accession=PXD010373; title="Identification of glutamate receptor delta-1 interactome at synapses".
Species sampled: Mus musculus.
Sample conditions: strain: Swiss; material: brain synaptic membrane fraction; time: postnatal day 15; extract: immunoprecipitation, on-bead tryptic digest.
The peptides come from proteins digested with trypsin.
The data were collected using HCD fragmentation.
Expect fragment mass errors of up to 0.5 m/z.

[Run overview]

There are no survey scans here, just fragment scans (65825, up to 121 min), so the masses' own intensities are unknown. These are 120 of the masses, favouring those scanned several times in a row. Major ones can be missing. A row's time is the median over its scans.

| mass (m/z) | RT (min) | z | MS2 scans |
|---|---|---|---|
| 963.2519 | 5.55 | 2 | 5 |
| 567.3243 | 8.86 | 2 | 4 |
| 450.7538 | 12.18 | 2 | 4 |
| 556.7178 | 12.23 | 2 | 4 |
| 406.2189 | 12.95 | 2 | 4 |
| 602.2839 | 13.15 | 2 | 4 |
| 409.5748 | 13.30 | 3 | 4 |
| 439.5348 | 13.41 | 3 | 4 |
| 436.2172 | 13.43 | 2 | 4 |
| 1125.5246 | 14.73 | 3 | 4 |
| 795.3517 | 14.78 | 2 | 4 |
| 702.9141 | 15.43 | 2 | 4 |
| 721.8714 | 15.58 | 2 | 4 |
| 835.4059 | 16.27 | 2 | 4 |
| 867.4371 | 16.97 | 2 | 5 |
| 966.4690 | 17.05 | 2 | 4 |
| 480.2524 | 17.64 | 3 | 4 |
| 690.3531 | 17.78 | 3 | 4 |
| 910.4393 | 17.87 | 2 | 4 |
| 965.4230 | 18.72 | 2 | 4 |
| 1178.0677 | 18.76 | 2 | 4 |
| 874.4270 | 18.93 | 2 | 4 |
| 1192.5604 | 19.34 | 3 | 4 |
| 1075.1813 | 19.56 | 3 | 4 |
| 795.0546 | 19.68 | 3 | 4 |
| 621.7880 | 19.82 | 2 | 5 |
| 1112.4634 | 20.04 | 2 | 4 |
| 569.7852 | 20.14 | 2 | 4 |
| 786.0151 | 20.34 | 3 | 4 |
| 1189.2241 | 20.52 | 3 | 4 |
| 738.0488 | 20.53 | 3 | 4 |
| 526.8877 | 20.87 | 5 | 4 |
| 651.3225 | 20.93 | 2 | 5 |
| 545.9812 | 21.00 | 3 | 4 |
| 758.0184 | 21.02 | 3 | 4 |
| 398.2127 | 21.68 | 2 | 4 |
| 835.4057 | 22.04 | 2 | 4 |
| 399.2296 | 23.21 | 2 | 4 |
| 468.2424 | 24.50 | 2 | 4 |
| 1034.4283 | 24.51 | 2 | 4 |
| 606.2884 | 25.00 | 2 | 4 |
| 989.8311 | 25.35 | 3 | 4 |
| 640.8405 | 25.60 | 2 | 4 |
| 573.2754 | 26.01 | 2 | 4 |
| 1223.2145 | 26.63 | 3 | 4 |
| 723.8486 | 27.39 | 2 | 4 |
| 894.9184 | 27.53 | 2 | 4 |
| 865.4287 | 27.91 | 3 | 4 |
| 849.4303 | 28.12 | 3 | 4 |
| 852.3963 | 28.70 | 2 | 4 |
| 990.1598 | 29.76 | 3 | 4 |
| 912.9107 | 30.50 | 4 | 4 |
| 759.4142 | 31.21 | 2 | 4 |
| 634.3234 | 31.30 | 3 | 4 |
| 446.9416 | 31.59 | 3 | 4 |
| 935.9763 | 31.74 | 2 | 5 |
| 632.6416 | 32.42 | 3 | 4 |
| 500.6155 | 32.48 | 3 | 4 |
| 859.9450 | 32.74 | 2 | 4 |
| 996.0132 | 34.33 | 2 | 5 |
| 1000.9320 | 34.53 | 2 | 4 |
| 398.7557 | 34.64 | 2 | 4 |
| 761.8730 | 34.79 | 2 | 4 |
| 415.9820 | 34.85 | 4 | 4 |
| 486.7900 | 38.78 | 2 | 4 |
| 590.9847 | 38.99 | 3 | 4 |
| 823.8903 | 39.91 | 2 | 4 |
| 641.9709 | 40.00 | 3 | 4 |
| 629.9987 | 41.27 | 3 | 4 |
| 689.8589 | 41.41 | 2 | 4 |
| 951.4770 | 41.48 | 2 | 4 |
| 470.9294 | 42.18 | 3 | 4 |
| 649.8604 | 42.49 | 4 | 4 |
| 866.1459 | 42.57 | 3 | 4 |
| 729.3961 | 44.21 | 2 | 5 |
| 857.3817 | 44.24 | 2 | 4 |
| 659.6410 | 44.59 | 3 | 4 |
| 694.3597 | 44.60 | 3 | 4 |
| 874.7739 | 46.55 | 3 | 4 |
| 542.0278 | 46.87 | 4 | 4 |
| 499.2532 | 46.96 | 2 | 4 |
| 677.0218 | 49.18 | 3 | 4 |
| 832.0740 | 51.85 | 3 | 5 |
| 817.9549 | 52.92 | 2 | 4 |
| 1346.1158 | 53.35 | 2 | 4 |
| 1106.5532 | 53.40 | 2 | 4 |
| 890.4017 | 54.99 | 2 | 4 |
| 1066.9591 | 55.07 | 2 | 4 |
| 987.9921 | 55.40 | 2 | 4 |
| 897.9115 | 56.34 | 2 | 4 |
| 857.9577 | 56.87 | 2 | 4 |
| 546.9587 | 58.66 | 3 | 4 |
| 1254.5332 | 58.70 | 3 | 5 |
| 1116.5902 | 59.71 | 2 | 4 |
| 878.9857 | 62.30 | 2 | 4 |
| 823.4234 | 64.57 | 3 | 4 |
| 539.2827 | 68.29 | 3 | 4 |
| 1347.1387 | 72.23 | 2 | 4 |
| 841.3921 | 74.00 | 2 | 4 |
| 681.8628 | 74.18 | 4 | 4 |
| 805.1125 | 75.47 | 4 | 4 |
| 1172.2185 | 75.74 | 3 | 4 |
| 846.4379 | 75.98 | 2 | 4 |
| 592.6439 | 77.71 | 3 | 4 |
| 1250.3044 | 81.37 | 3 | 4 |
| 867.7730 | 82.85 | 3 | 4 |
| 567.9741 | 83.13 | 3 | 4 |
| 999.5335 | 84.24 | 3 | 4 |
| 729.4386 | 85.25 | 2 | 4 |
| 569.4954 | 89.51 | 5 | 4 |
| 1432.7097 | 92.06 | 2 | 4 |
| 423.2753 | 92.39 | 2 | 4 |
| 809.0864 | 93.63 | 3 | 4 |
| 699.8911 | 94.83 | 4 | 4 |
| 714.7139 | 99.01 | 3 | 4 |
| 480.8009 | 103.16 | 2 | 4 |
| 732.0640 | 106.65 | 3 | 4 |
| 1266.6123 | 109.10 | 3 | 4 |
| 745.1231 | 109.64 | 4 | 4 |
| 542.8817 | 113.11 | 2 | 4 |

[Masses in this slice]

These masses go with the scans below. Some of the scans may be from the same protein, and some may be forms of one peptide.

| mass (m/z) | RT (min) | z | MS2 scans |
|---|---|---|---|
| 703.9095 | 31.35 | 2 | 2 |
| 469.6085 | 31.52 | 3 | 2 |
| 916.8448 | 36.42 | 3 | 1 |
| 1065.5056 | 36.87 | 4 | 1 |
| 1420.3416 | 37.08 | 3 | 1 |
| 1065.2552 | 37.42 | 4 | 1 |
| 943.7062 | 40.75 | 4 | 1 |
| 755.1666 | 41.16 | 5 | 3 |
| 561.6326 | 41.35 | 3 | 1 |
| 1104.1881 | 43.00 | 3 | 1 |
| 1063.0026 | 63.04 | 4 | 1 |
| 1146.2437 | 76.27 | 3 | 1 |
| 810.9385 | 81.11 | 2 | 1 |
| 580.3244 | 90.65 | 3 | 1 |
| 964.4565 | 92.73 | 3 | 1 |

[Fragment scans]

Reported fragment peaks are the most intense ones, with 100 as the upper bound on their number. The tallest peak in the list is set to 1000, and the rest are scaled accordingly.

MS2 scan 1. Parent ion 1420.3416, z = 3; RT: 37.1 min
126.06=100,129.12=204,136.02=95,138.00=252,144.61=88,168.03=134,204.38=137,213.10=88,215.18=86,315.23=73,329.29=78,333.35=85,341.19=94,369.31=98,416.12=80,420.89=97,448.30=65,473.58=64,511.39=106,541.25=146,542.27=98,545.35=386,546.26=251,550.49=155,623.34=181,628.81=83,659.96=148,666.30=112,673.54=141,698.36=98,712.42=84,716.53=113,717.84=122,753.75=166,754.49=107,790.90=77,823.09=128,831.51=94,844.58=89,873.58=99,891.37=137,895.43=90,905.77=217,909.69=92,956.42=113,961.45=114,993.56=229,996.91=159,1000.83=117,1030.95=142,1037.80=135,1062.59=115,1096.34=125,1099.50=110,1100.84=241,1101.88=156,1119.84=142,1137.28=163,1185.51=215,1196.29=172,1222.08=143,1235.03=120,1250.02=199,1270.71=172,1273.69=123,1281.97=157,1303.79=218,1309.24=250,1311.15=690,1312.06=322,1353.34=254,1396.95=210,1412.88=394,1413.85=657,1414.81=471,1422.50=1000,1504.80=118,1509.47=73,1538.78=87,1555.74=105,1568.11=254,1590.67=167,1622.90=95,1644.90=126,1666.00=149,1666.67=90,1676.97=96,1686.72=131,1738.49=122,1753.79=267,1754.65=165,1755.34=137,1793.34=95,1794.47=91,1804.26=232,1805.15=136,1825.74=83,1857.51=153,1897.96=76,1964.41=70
Fragment assignments: 333.35 y3 +EGK; 448.30 y4 +D; 545.35 y5 +P; 673.54 y6 +K; 717.84 y13^2; 1030.95 y19^2; 1413.85 y25^2; 329.29 b3 +VTK; 541.25 b5 +PD; 1099.50 b19^2; 1412.88 b25^2; 1793.34 b32^2; 1857.51 b33^2 +K; 129.12 y1-H2O; 315.23 y3-H2O; 1270.71 b23-H2O^2; 873.58 y8 or b8-NH3; 136.02 Y immonium
Suggested sequence: VTKPDLVHQEAVDKEESYESSGEHESLTMESLKPDEGK with an M+1 precursor 0.90

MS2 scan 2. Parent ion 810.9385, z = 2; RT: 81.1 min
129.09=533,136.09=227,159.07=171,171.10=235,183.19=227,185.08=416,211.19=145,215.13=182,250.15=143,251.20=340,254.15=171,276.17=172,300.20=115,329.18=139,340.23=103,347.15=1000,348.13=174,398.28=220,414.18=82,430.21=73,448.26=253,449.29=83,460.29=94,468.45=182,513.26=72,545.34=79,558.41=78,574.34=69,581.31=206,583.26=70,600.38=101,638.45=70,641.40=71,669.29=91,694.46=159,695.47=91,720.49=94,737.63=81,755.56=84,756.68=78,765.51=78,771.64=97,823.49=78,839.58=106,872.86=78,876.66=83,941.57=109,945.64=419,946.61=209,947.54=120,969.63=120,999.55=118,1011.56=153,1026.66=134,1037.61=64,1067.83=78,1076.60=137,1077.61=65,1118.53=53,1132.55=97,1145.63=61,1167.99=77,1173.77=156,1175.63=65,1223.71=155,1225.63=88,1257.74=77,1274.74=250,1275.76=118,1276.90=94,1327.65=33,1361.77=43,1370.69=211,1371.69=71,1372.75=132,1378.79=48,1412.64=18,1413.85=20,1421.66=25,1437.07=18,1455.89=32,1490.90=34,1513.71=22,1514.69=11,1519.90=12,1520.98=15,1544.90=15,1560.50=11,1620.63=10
Fragment assignments: 250.15 y3 +SSG; 347.15 y4 +P; 448.26 y5 +T; 765.51 y8 +LGF; 737.63 y14^2; 276.17 b2 +FK; 969.63 b8; 1026.66 b9 +G; 1173.77 b10 +F; 1274.74 b11 +T; 329.18 y4-H2O; 430.21 y5-H2O; 1118.53 y11-NH3; 1327.65 y13-H2O; 1455.89 y14-H2O; 468.45 b4-H2O; 839.58 b7-NH3; 1257.74 b11-NH3; 941.57 a8; 1145.63 a10; 449.29 y5 13C; 1275.76 b11 13C
Suggested sequence: FKPIEQLLGFTPSSG 0.85 or anything else 0.15

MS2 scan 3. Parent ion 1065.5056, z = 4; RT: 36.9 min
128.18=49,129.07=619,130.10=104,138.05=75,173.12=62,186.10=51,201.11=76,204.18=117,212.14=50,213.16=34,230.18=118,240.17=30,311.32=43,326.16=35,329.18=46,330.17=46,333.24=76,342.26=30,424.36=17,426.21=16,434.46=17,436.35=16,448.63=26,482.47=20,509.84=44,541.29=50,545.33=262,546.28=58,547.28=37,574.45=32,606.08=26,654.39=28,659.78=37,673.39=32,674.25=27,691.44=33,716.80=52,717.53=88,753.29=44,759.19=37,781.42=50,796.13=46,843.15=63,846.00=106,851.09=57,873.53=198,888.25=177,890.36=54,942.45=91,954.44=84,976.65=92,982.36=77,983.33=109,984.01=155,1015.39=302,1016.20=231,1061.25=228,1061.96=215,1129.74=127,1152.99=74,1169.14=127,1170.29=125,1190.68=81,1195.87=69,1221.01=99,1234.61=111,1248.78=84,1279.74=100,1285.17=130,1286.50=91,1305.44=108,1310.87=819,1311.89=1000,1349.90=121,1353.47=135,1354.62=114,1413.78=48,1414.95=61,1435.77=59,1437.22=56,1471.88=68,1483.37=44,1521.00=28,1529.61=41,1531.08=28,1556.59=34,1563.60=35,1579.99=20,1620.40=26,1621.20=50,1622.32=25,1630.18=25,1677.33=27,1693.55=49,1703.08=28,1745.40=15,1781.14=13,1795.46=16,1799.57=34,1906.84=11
Fragment assignments: 204.18 y2 +GK; 333.24 y3 +E; 545.33 y5 +PD; 673.39 y6 +K; 873.53 y8 +SL; 1234.61 y11 +TME; 1221.01 y22^2; 1285.17 y23^2 +E; 1349.90 y24^2 +E; 1413.78 y25^2 +K; 1521.00 y27^2 +VD; 1310.87 y35^3; 1353.47 y36^3 +K; 201.11 b2 +VT; 329.18 b3 +K; 426.21 b4 +P; 541.29 b5 +D; 654.39 b6 +L; 890.36 b8 +VH; 509.84 b9^2 +Q; 574.45 b10^2 +E; 1279.74 b23^2; 942.45 b25^3 +HE; 1693.55 b30^2; 129.07 y1-H2O; 186.10 y2-H2O; 311.32 b3-H2O; 173.12 a2; 1190.68 a11; 546.28 y5 13C
Suggested sequence: VTKPDLVHQEAVDKEESYESSGEHESLTMESLKPDEGK with an M+1 precursor 0.85 or anything else 0.15

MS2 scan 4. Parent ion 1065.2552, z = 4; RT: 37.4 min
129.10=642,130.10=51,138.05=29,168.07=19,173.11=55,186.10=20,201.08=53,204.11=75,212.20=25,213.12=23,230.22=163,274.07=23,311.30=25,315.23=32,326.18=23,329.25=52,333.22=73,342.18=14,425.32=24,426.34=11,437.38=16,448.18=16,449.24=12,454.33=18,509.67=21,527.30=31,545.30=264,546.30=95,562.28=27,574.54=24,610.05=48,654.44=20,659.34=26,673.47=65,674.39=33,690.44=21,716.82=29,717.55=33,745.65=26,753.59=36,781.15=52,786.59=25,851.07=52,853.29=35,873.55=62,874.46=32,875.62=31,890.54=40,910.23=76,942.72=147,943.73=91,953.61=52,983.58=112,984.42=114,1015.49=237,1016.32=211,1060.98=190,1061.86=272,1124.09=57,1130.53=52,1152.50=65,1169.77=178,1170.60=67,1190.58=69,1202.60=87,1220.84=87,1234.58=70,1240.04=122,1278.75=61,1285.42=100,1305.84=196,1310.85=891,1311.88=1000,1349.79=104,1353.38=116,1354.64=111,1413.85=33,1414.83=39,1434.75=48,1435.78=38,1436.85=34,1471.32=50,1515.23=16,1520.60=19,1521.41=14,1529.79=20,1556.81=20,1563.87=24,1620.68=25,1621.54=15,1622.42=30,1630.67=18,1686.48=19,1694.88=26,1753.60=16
Fragment assignments: 204.11 y2 +GK; 333.22 y3 +E; 448.18 y4 +D; 545.30 y5 +P; 673.47 y6 +K; 786.59 y7 +L; 1234.58 y11; 1434.75 y13 +SL; 1220.84 y22^2; 1285.42 y23^2 +E; 1349.79 y24^2 +E; 1413.85 y25^2 +K; 1471.32 y26^2 +D; 1620.68 y29^2 +EAV; 1202.60 y32^3 +VHQ; 1240.04 y33^3 +L; 1310.85 y35^3 +PD; 1353.38 y36^3 +K; 201.08 b2 +VT; 329.25 b3 +K; 654.44 b6 +PDL; 753.59 b7 +V; 890.54 b8 +H; 574.54 b10^2 +QE; 610.05 b11^2 +A; 659.34 b12^2 +V; 781.15 b14^2 +DK; 953.61 b17^2 +EES; 129.10 y1-H2O; 315.23 y3-H2O; 527.30 y5-H2O; 984.42 y9-H2O; 311.30 b3-H2O; 1130.53 b10-NH3; 1414.83 b13-H2O; 173.11 a2; 1060.98 prec-H2O^4; 546.30 y5 13C; 1435.78 y13 13C
Suggested sequence: VTKPDLVHQEAVDKEESYESSGEHESLTMESLKPDEGK 0.99

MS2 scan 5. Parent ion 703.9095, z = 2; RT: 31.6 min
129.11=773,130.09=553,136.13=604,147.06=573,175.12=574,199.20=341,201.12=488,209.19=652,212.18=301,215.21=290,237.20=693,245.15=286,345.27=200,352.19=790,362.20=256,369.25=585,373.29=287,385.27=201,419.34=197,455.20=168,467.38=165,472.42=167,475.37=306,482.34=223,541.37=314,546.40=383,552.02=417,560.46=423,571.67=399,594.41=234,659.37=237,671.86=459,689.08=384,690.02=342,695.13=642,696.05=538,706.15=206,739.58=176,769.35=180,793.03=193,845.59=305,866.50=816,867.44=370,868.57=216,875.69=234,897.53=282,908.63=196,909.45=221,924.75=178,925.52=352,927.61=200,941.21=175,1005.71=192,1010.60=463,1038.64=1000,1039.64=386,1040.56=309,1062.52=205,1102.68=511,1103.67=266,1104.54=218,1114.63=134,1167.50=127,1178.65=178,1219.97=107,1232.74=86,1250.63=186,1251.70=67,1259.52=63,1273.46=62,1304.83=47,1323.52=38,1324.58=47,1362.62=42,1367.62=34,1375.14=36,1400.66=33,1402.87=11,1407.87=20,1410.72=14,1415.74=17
Fragment assignments: 369.25 y3 +PPR; 482.34 y4 +L; 769.35 y7 +SSI; 866.50 y8 +P; 560.46 y10^2 +PR; 385.27 b4; 541.37 b5 +R; 925.52 b9; 1038.64 b10 +L; 147.06 a2; 897.53 a9; 175.12 y1 or b2; 1232.74 y11 or b12; 695.13 prec-H2O^2; 867.44 y8 13C; 1039.64 b10 13C
Suggested sequence: SSLPRPSSILPPR 0.99

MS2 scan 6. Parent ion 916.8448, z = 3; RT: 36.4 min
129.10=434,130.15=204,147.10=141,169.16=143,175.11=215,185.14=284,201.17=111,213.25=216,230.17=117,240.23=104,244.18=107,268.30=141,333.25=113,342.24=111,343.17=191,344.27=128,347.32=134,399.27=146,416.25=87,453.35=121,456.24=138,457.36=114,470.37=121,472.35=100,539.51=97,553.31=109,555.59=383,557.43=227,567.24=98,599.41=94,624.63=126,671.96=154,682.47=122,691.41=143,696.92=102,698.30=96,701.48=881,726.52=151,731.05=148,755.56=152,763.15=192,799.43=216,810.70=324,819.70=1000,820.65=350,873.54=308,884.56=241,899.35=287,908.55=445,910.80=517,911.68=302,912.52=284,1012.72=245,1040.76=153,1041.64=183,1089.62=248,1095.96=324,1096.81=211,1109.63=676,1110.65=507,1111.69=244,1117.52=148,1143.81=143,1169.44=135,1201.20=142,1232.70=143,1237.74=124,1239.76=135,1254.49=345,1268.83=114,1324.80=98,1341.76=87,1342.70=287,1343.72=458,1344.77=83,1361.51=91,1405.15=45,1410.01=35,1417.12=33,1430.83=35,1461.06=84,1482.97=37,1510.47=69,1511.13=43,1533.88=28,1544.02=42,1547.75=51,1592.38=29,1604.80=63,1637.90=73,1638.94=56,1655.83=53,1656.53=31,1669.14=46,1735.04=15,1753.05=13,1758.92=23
Fragment assignments: 147.10 y1 +K; 347.32 y3 +TV; 557.43 y5 +PI; 1012.72 y10; 1109.63 y11 +P; 555.59 y11^2; 1237.74 y12 +K; 399.27 b3 +RIE; 470.37 b4 +A; 599.41 b5 +E; 799.43 b7 +EA; 1324.80 b12; 691.41 b13^2 +G; 755.56 b14^2 +Q; 1637.90 b15 +K; 819.70 b15^2; 1735.04 b16 +P; 1095.96 b21^2; 731.05 b21^3; 763.15 b22^3 +P; 453.35 b4-NH3; 682.47 b13-H2O^2; 810.70 b15-H2O^2; 884.56 a8; 129.10 a1 or y1-H2O; 1110.65 y11 13C; 1638.94 b15 13C
Suggested sequence: RIEAEEAIKGLNGQKPPGATEPITVK with an M+2 precursor 0.98

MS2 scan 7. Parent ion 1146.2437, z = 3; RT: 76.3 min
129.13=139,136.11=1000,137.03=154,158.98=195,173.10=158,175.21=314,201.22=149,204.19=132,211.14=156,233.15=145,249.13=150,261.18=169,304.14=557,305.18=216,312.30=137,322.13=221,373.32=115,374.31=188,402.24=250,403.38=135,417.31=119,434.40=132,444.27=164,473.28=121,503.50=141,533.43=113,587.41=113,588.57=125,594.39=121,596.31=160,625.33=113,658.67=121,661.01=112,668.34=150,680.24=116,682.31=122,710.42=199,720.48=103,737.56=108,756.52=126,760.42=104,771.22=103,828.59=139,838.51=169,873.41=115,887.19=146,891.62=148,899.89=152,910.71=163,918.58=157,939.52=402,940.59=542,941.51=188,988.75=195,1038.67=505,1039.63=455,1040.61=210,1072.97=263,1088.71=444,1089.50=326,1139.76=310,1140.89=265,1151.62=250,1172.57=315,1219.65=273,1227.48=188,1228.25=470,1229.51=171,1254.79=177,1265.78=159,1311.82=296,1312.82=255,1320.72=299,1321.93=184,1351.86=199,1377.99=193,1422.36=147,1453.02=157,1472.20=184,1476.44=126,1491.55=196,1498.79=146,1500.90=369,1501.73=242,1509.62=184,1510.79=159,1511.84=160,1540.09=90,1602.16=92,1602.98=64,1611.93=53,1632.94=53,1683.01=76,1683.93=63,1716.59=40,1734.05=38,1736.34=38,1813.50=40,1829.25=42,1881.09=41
Fragment assignments: none
Suggested sequence: no confident match

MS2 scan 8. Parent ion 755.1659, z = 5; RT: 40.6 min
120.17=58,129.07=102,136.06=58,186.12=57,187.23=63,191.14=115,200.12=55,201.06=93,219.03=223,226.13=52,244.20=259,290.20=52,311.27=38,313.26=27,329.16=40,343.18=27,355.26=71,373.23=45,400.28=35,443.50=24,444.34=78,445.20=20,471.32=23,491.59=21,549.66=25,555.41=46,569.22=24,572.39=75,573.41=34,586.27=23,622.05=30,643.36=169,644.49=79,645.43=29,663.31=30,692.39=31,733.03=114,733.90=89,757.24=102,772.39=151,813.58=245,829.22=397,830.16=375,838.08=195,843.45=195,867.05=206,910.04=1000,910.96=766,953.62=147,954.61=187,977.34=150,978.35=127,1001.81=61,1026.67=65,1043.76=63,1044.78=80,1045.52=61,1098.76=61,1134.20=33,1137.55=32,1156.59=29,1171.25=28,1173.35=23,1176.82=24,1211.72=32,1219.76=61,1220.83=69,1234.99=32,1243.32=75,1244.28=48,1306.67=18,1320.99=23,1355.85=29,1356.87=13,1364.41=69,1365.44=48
Fragment assignments: 244.20 y2 +PK; 373.23 y3 +E; 187.23 y3^2; 444.34 y4 +A; 572.39 y5 +Q; 643.36 y6 +A; 772.39 y7 +E; 843.45 y8 +A; 1045.52 y10 +MA; 219.03 b2 +FA; 290.20 b3 +A; 586.27 b6 +PAQ; 1243.32 b21^2; 829.22 b21^3; 1364.41 b23^2 +IE; 910.04 b23^3; 953.62 b24^3 +M; 977.34 b25^3 +A; 129.07 y1-H2O; 226.13 y2-H2O; 355.26 y3-H2O; 1156.59 y11-H2O; 201.06 b2-H2O; 191.14 a2; 867.05 b15^2 or b22^3; 445.20 y4 13C; 573.41 y5 13C
Suggested sequence: FAAPAQPEEERRPRPHDEELEIEMAAEAQAEPK 0.90

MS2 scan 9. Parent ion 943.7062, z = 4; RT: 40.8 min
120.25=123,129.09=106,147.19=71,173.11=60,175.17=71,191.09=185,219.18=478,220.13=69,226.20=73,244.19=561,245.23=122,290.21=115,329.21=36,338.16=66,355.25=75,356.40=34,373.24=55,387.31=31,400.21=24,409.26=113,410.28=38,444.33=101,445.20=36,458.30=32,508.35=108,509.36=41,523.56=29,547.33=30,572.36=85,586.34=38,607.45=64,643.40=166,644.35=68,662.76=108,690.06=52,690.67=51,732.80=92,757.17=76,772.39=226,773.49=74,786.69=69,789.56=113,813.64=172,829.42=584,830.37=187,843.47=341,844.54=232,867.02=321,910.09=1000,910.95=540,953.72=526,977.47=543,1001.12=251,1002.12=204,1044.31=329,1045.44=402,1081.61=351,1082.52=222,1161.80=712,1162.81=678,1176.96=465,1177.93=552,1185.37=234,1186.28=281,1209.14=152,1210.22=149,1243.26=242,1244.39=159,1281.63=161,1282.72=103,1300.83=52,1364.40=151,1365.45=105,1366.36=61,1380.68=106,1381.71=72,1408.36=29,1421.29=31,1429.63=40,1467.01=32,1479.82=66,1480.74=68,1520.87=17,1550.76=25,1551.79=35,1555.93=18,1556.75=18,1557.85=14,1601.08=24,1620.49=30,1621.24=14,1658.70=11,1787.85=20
Same neutral mass as scan 8, in a different charge state and at about the same time. The peaks in common include that scan's y2, y3, y4, y5, y6, y7, y8 and y10.
Fragment assignments: 147.19 y1 +K; 244.19 y2 +P; 373.24 y3 +E; 444.33 y4 +A; 572.36 y5 +Q; 643.40 y6 +A; 772.39 y7 +E; 843.47 y8 +A; 1045.44 y10 +MA; 1787.85 y16; 1480.74 y25^2; 1161.80 y30^3; 1185.37 y31^3 +A; 1209.14 y32^3 +A; 219.18 b2 +FA; 290.21 b3 +A; 387.31 b4 +P; 458.30 b5 +A; 586.34 b6 +Q; 1479.82 b13; 1243.26 b21^2; 829.42 b21^3; 1364.40 b23^2 +IE; 910.09 b23^3; 1429.63 b24^2 +M; 953.72 b24^3; 977.47 b25^3 +A; 1001.12 b26^3 +A; 1044.31 b27^3 +E; 1176.96 b31^3; 129.09 y1-H2O; 226.20 y2-H2O; 355.25 y3-H2O; 191.09 a2; 867.02 b15^2 or b22^3; 445.20 y4 13C; 773.49 y7 13C; 844.54 y8 13C
Suggested sequence: FAAPAQPEEERRPRPHDEELEIEMAAEAQAEPK 0.99

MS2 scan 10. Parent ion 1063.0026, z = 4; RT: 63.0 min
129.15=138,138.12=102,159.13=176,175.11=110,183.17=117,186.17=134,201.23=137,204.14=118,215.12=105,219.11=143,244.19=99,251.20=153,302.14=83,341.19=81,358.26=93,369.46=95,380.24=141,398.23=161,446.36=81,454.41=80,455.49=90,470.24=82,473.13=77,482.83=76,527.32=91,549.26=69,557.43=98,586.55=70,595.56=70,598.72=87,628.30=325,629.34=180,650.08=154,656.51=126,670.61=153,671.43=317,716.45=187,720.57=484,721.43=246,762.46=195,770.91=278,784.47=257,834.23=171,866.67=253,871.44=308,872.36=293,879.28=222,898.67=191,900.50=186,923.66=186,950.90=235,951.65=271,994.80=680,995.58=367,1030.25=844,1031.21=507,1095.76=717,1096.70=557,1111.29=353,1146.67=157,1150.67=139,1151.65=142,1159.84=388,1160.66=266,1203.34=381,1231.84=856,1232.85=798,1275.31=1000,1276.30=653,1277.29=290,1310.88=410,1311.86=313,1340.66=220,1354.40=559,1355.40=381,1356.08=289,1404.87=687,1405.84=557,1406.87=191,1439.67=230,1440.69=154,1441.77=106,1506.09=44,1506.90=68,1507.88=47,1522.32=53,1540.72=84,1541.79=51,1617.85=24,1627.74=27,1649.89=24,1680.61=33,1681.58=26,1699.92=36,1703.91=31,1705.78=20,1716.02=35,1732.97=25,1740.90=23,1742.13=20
Fragment assignments: none
Suggested sequence: none found

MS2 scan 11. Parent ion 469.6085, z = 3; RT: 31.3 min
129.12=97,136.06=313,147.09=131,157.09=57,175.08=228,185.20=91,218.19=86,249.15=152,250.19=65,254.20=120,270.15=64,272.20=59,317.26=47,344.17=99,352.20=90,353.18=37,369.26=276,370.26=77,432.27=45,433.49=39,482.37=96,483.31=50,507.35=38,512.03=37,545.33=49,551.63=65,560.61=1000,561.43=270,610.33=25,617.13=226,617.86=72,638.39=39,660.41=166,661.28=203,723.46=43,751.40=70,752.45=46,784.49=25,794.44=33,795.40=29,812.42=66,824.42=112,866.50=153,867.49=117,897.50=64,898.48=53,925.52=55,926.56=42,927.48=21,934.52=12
Same neutral mass as scan 5, in a different charge state and at about the same time. The peaks in common include scan 5's b9, y3, y4, y8 and y10^2.
Fragment assignments: 272.20 y2 +PR; 369.26 y3 +P; 185.20 y3^2; 482.37 y4 +L; 866.50 y8; 512.03 y9^2 +R; 560.61 y10^2 +P; 660.41 y12^2 +SL; 638.39 b6; 812.42 b8 +SS; 925.52 b9 +I; 254.20 y2-H2O; 352.20 y3-NH3; 751.40 y7-H2O; 270.15 b3-H2O; 794.44 b8-H2O; 147.09 a2; 175.08 y1 or b2; 617.13 y11^2 or b12^2; 370.26 y3 13C; 926.56 b9 13C
Suggested sequence: SSLPRPSSILPPR 0.99

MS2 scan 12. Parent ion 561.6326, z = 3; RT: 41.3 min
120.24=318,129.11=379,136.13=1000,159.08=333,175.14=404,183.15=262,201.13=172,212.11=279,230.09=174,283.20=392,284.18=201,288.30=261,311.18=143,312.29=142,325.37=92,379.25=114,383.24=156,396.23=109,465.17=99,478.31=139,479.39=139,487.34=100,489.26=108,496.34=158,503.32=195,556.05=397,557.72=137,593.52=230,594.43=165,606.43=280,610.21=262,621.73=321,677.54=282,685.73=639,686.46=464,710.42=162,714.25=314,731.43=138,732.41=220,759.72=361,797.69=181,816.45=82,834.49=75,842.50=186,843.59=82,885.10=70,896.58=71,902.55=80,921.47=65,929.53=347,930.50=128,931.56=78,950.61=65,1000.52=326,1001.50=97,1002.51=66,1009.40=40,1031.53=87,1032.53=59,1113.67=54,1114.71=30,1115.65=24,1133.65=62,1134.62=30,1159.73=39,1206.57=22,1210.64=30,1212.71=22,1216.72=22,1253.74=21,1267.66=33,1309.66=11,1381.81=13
Fragment assignments: 175.14 y1 +R; 383.24 y3 +HA; 496.34 y4 +L; 842.50 y7 +FAQ; 929.53 y8 +S; 465.17 y8^2; 1000.52 y9 +A; 1113.67 y10 +L; 557.72 y10^2; 1210.64 y11 +P; 1267.66 y12 +G; 1381.81 y13 +N; 159.08 b2 +AS; 230.09 b3 +A; 478.31 y4-H2O; 212.11 b3-H2O; 283.20 b4-H2O; 120.24 F immonium; 843.59 y7 13C; 930.50 y8 13C; 1001.50 y9 13C; 1114.71 y10 13C
Suggested sequence: ASAANGPLASFAQLHAR with an M+1 precursor 0.98

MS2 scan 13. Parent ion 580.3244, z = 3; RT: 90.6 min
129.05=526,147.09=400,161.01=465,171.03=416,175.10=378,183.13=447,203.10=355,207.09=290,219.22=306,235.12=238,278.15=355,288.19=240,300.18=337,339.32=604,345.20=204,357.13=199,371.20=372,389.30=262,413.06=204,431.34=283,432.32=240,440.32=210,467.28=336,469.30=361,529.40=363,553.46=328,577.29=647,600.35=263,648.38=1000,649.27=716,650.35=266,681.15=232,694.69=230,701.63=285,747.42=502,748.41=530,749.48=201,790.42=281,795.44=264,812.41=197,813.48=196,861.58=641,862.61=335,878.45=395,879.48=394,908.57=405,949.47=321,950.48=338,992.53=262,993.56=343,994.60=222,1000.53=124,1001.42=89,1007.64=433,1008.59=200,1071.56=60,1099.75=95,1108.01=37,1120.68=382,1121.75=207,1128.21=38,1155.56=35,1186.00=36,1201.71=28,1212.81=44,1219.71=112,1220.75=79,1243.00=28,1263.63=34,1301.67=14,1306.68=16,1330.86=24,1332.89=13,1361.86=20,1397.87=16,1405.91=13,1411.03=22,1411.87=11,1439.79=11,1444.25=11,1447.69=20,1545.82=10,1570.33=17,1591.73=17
Fragment assignments: 147.09 y1 +K; 278.15 y2 +M; 577.29 y5 +GLE; 648.38 y6 +A; 747.42 y7 +V; 878.45 y8 +M; 949.47 y9 +A; 790.42 b8; 861.58 b9 +A; 992.53 b10 +M; 1219.71 b13 +VAG; 129.05 y1-H2O; 1201.71 b13-H2O; 183.13 a2; 862.61 b9 13C; 1220.75 b13 13C
Suggested sequence: LPIGAQPLAMVAGLEMK 0.99

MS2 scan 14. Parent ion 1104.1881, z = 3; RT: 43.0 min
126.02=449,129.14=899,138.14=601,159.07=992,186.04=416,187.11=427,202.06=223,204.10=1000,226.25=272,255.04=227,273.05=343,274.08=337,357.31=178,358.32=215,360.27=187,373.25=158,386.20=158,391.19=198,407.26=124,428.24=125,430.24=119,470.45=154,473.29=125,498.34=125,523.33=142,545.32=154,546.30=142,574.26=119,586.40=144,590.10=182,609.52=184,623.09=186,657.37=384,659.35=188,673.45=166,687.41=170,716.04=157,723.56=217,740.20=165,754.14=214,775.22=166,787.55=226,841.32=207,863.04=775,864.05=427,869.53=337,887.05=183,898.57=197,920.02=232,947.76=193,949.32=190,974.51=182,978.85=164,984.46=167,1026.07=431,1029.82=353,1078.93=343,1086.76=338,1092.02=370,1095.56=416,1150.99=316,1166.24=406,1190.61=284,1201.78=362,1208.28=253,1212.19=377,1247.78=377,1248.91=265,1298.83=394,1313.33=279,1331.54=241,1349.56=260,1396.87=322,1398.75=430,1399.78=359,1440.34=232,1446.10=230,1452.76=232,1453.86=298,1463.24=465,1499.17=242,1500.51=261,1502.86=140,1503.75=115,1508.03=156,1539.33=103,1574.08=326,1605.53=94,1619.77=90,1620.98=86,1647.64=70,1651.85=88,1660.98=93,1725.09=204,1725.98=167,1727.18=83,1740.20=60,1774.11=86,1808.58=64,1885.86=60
Fragment assignments: 360.27 y3 +GKR; 586.40 y5 +PE; 657.37 y6 +A; 869.53 y8 +PD; 984.46 y9 +N(deam); 1500.51 y14; 920.02 y17^2 +IPK; 1166.24 y21^2; 1247.78 y22^2 +Y; 1398.75 y25^2 +NST; 1463.24 y26^2 +E; 159.07 b2 +AS; 273.05 b3 +N; 386.20 b4 +L; 1095.56 b10; 255.04 b3-H2O; 1190.61 b11-H2O
Suggested sequence: ASNLENSTYDLYTIPKDADSQN(deam)PDAPEGKR 0.90 or ASNLENSTYDLYTIPKDADSQ(deam)NPDAPEGKR 0.05
These differ only in where the modification sits.

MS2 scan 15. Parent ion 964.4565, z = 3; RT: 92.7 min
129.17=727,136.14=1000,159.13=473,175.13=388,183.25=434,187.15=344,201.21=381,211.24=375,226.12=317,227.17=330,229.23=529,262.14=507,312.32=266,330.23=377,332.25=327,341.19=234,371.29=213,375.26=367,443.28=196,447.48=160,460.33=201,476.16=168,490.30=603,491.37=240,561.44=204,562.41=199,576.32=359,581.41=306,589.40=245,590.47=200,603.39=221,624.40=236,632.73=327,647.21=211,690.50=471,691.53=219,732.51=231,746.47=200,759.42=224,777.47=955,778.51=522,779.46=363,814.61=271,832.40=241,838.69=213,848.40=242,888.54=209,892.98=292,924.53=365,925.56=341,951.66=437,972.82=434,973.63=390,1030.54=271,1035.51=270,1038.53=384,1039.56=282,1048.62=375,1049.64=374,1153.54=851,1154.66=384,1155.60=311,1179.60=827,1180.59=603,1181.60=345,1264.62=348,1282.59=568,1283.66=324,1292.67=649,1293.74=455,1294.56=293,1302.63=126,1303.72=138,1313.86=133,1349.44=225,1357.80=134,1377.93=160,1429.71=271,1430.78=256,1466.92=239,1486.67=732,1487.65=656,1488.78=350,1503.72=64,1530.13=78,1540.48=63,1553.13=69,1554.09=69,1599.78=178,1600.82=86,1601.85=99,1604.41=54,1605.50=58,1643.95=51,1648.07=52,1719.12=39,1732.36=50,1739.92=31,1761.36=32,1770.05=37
Fragment assignments: 262.14 y2 +DK; 375.26 y3 +L; 490.30 y4 +D; 603.39 y5 +L; 690.50 y6 +S; 777.47 y7 +S; 924.53 y8 +F; 1038.53 y9 +N; 1153.54 y10 +D; 1282.59 y11 +E; 1429.71 y12 +F; 1486.67 y13 +G; 1599.78 y14 +L; 1770.05 y16 +GL; 888.54 y24^3; 229.23 b2 +LD; 330.23 b3 +T; 576.32 b5 +MD; 1035.51 b9; 1179.60 b11 +SG; 1292.67 b12 +L; 129.17 y1-H2O; 759.42 y7-H2O; 443.28 b4-H2O; 201.21 a2; 1264.62 y11-H2O or a12; 136.14 Y immonium; 491.37 y4 13C; 691.53 y6 13C; 778.51 y7 13C; 1039.56 y9 13C; 1154.66 y10 13C; 1180.59 b11 13C; 1283.66 y11 13C; 1293.74 b12 13C; 1430.78 y12 13C; 1487.65 y13 13C; 1600.82 y14 13C
Suggested sequence: LDTMDKPAYSGLLGFEDNFSSLDLDK 0.99

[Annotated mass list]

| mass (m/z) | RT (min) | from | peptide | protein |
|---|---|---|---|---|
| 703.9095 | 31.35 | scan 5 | SSLPRPSSILPPR | Map2 |
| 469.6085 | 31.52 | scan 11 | SSLPRPSSILPPR | Map2 |
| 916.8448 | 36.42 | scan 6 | RIEAEEAIKGLNGQKPPGATEPITVK with an M+2 precursor | Elavl2 |
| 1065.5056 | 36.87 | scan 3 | VTKPDLVHQEAVDKEESYESSGEHESLTMESLKPDEGK with an M+1 precursor | Map2 |
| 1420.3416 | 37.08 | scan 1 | VTKPDLVHQEAVDKEESYESSGEHESLTMESLKPDEGK with an M+1 precursor | Map2 |
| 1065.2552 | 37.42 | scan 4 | VTKPDLVHQEAVDKEESYESSGEHESLTMESLKPDEGK | Map2 |
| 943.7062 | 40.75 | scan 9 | FAAPAQPEEERRPRPHDEELEIEMAAEAQAEPK | Map2 |
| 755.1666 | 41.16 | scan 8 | FAAPAQPEEERRPRPHDEELEIEMAAEAQAEPK | Map2 |
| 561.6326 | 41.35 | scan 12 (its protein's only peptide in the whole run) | ASAANGPLASFAQLHAR with an M+1 precursor | Pheta1 (rests on one peptide) |
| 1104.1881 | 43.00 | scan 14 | ASNLENSTYDLYTIPKDADSQN(deam)PDAPEGKR (site uncertain) | Copa |
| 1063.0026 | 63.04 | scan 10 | unlabelled | - |
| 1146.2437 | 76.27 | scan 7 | unlabelled | - |
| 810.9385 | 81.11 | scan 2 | FKPIEQLLGFTPSSG | Anapc16 |
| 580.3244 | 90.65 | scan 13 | LPIGAQPLAMVAGLEMK | Ocrl |
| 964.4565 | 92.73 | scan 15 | LDTMDKPAYSGLLGFEDNFSSLDLDK | Ocrl |

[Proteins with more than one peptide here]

- Scans 1, 3, 4, 5, 8, 9 and 11: 3 peptides of Microtubule-associated protein 2 (Map2, P20357). These scans cover residues 1120-1157, 1317-1349 and 1544-1556 of its 1828 residues.
- Scans 13 and 15: 2 peptides of Inositol polyphosphate 5-phosphatase OCRL (Ocrl, Q6NVF0). These scans cover residues 5-21 and 136-161 of its 900 residues.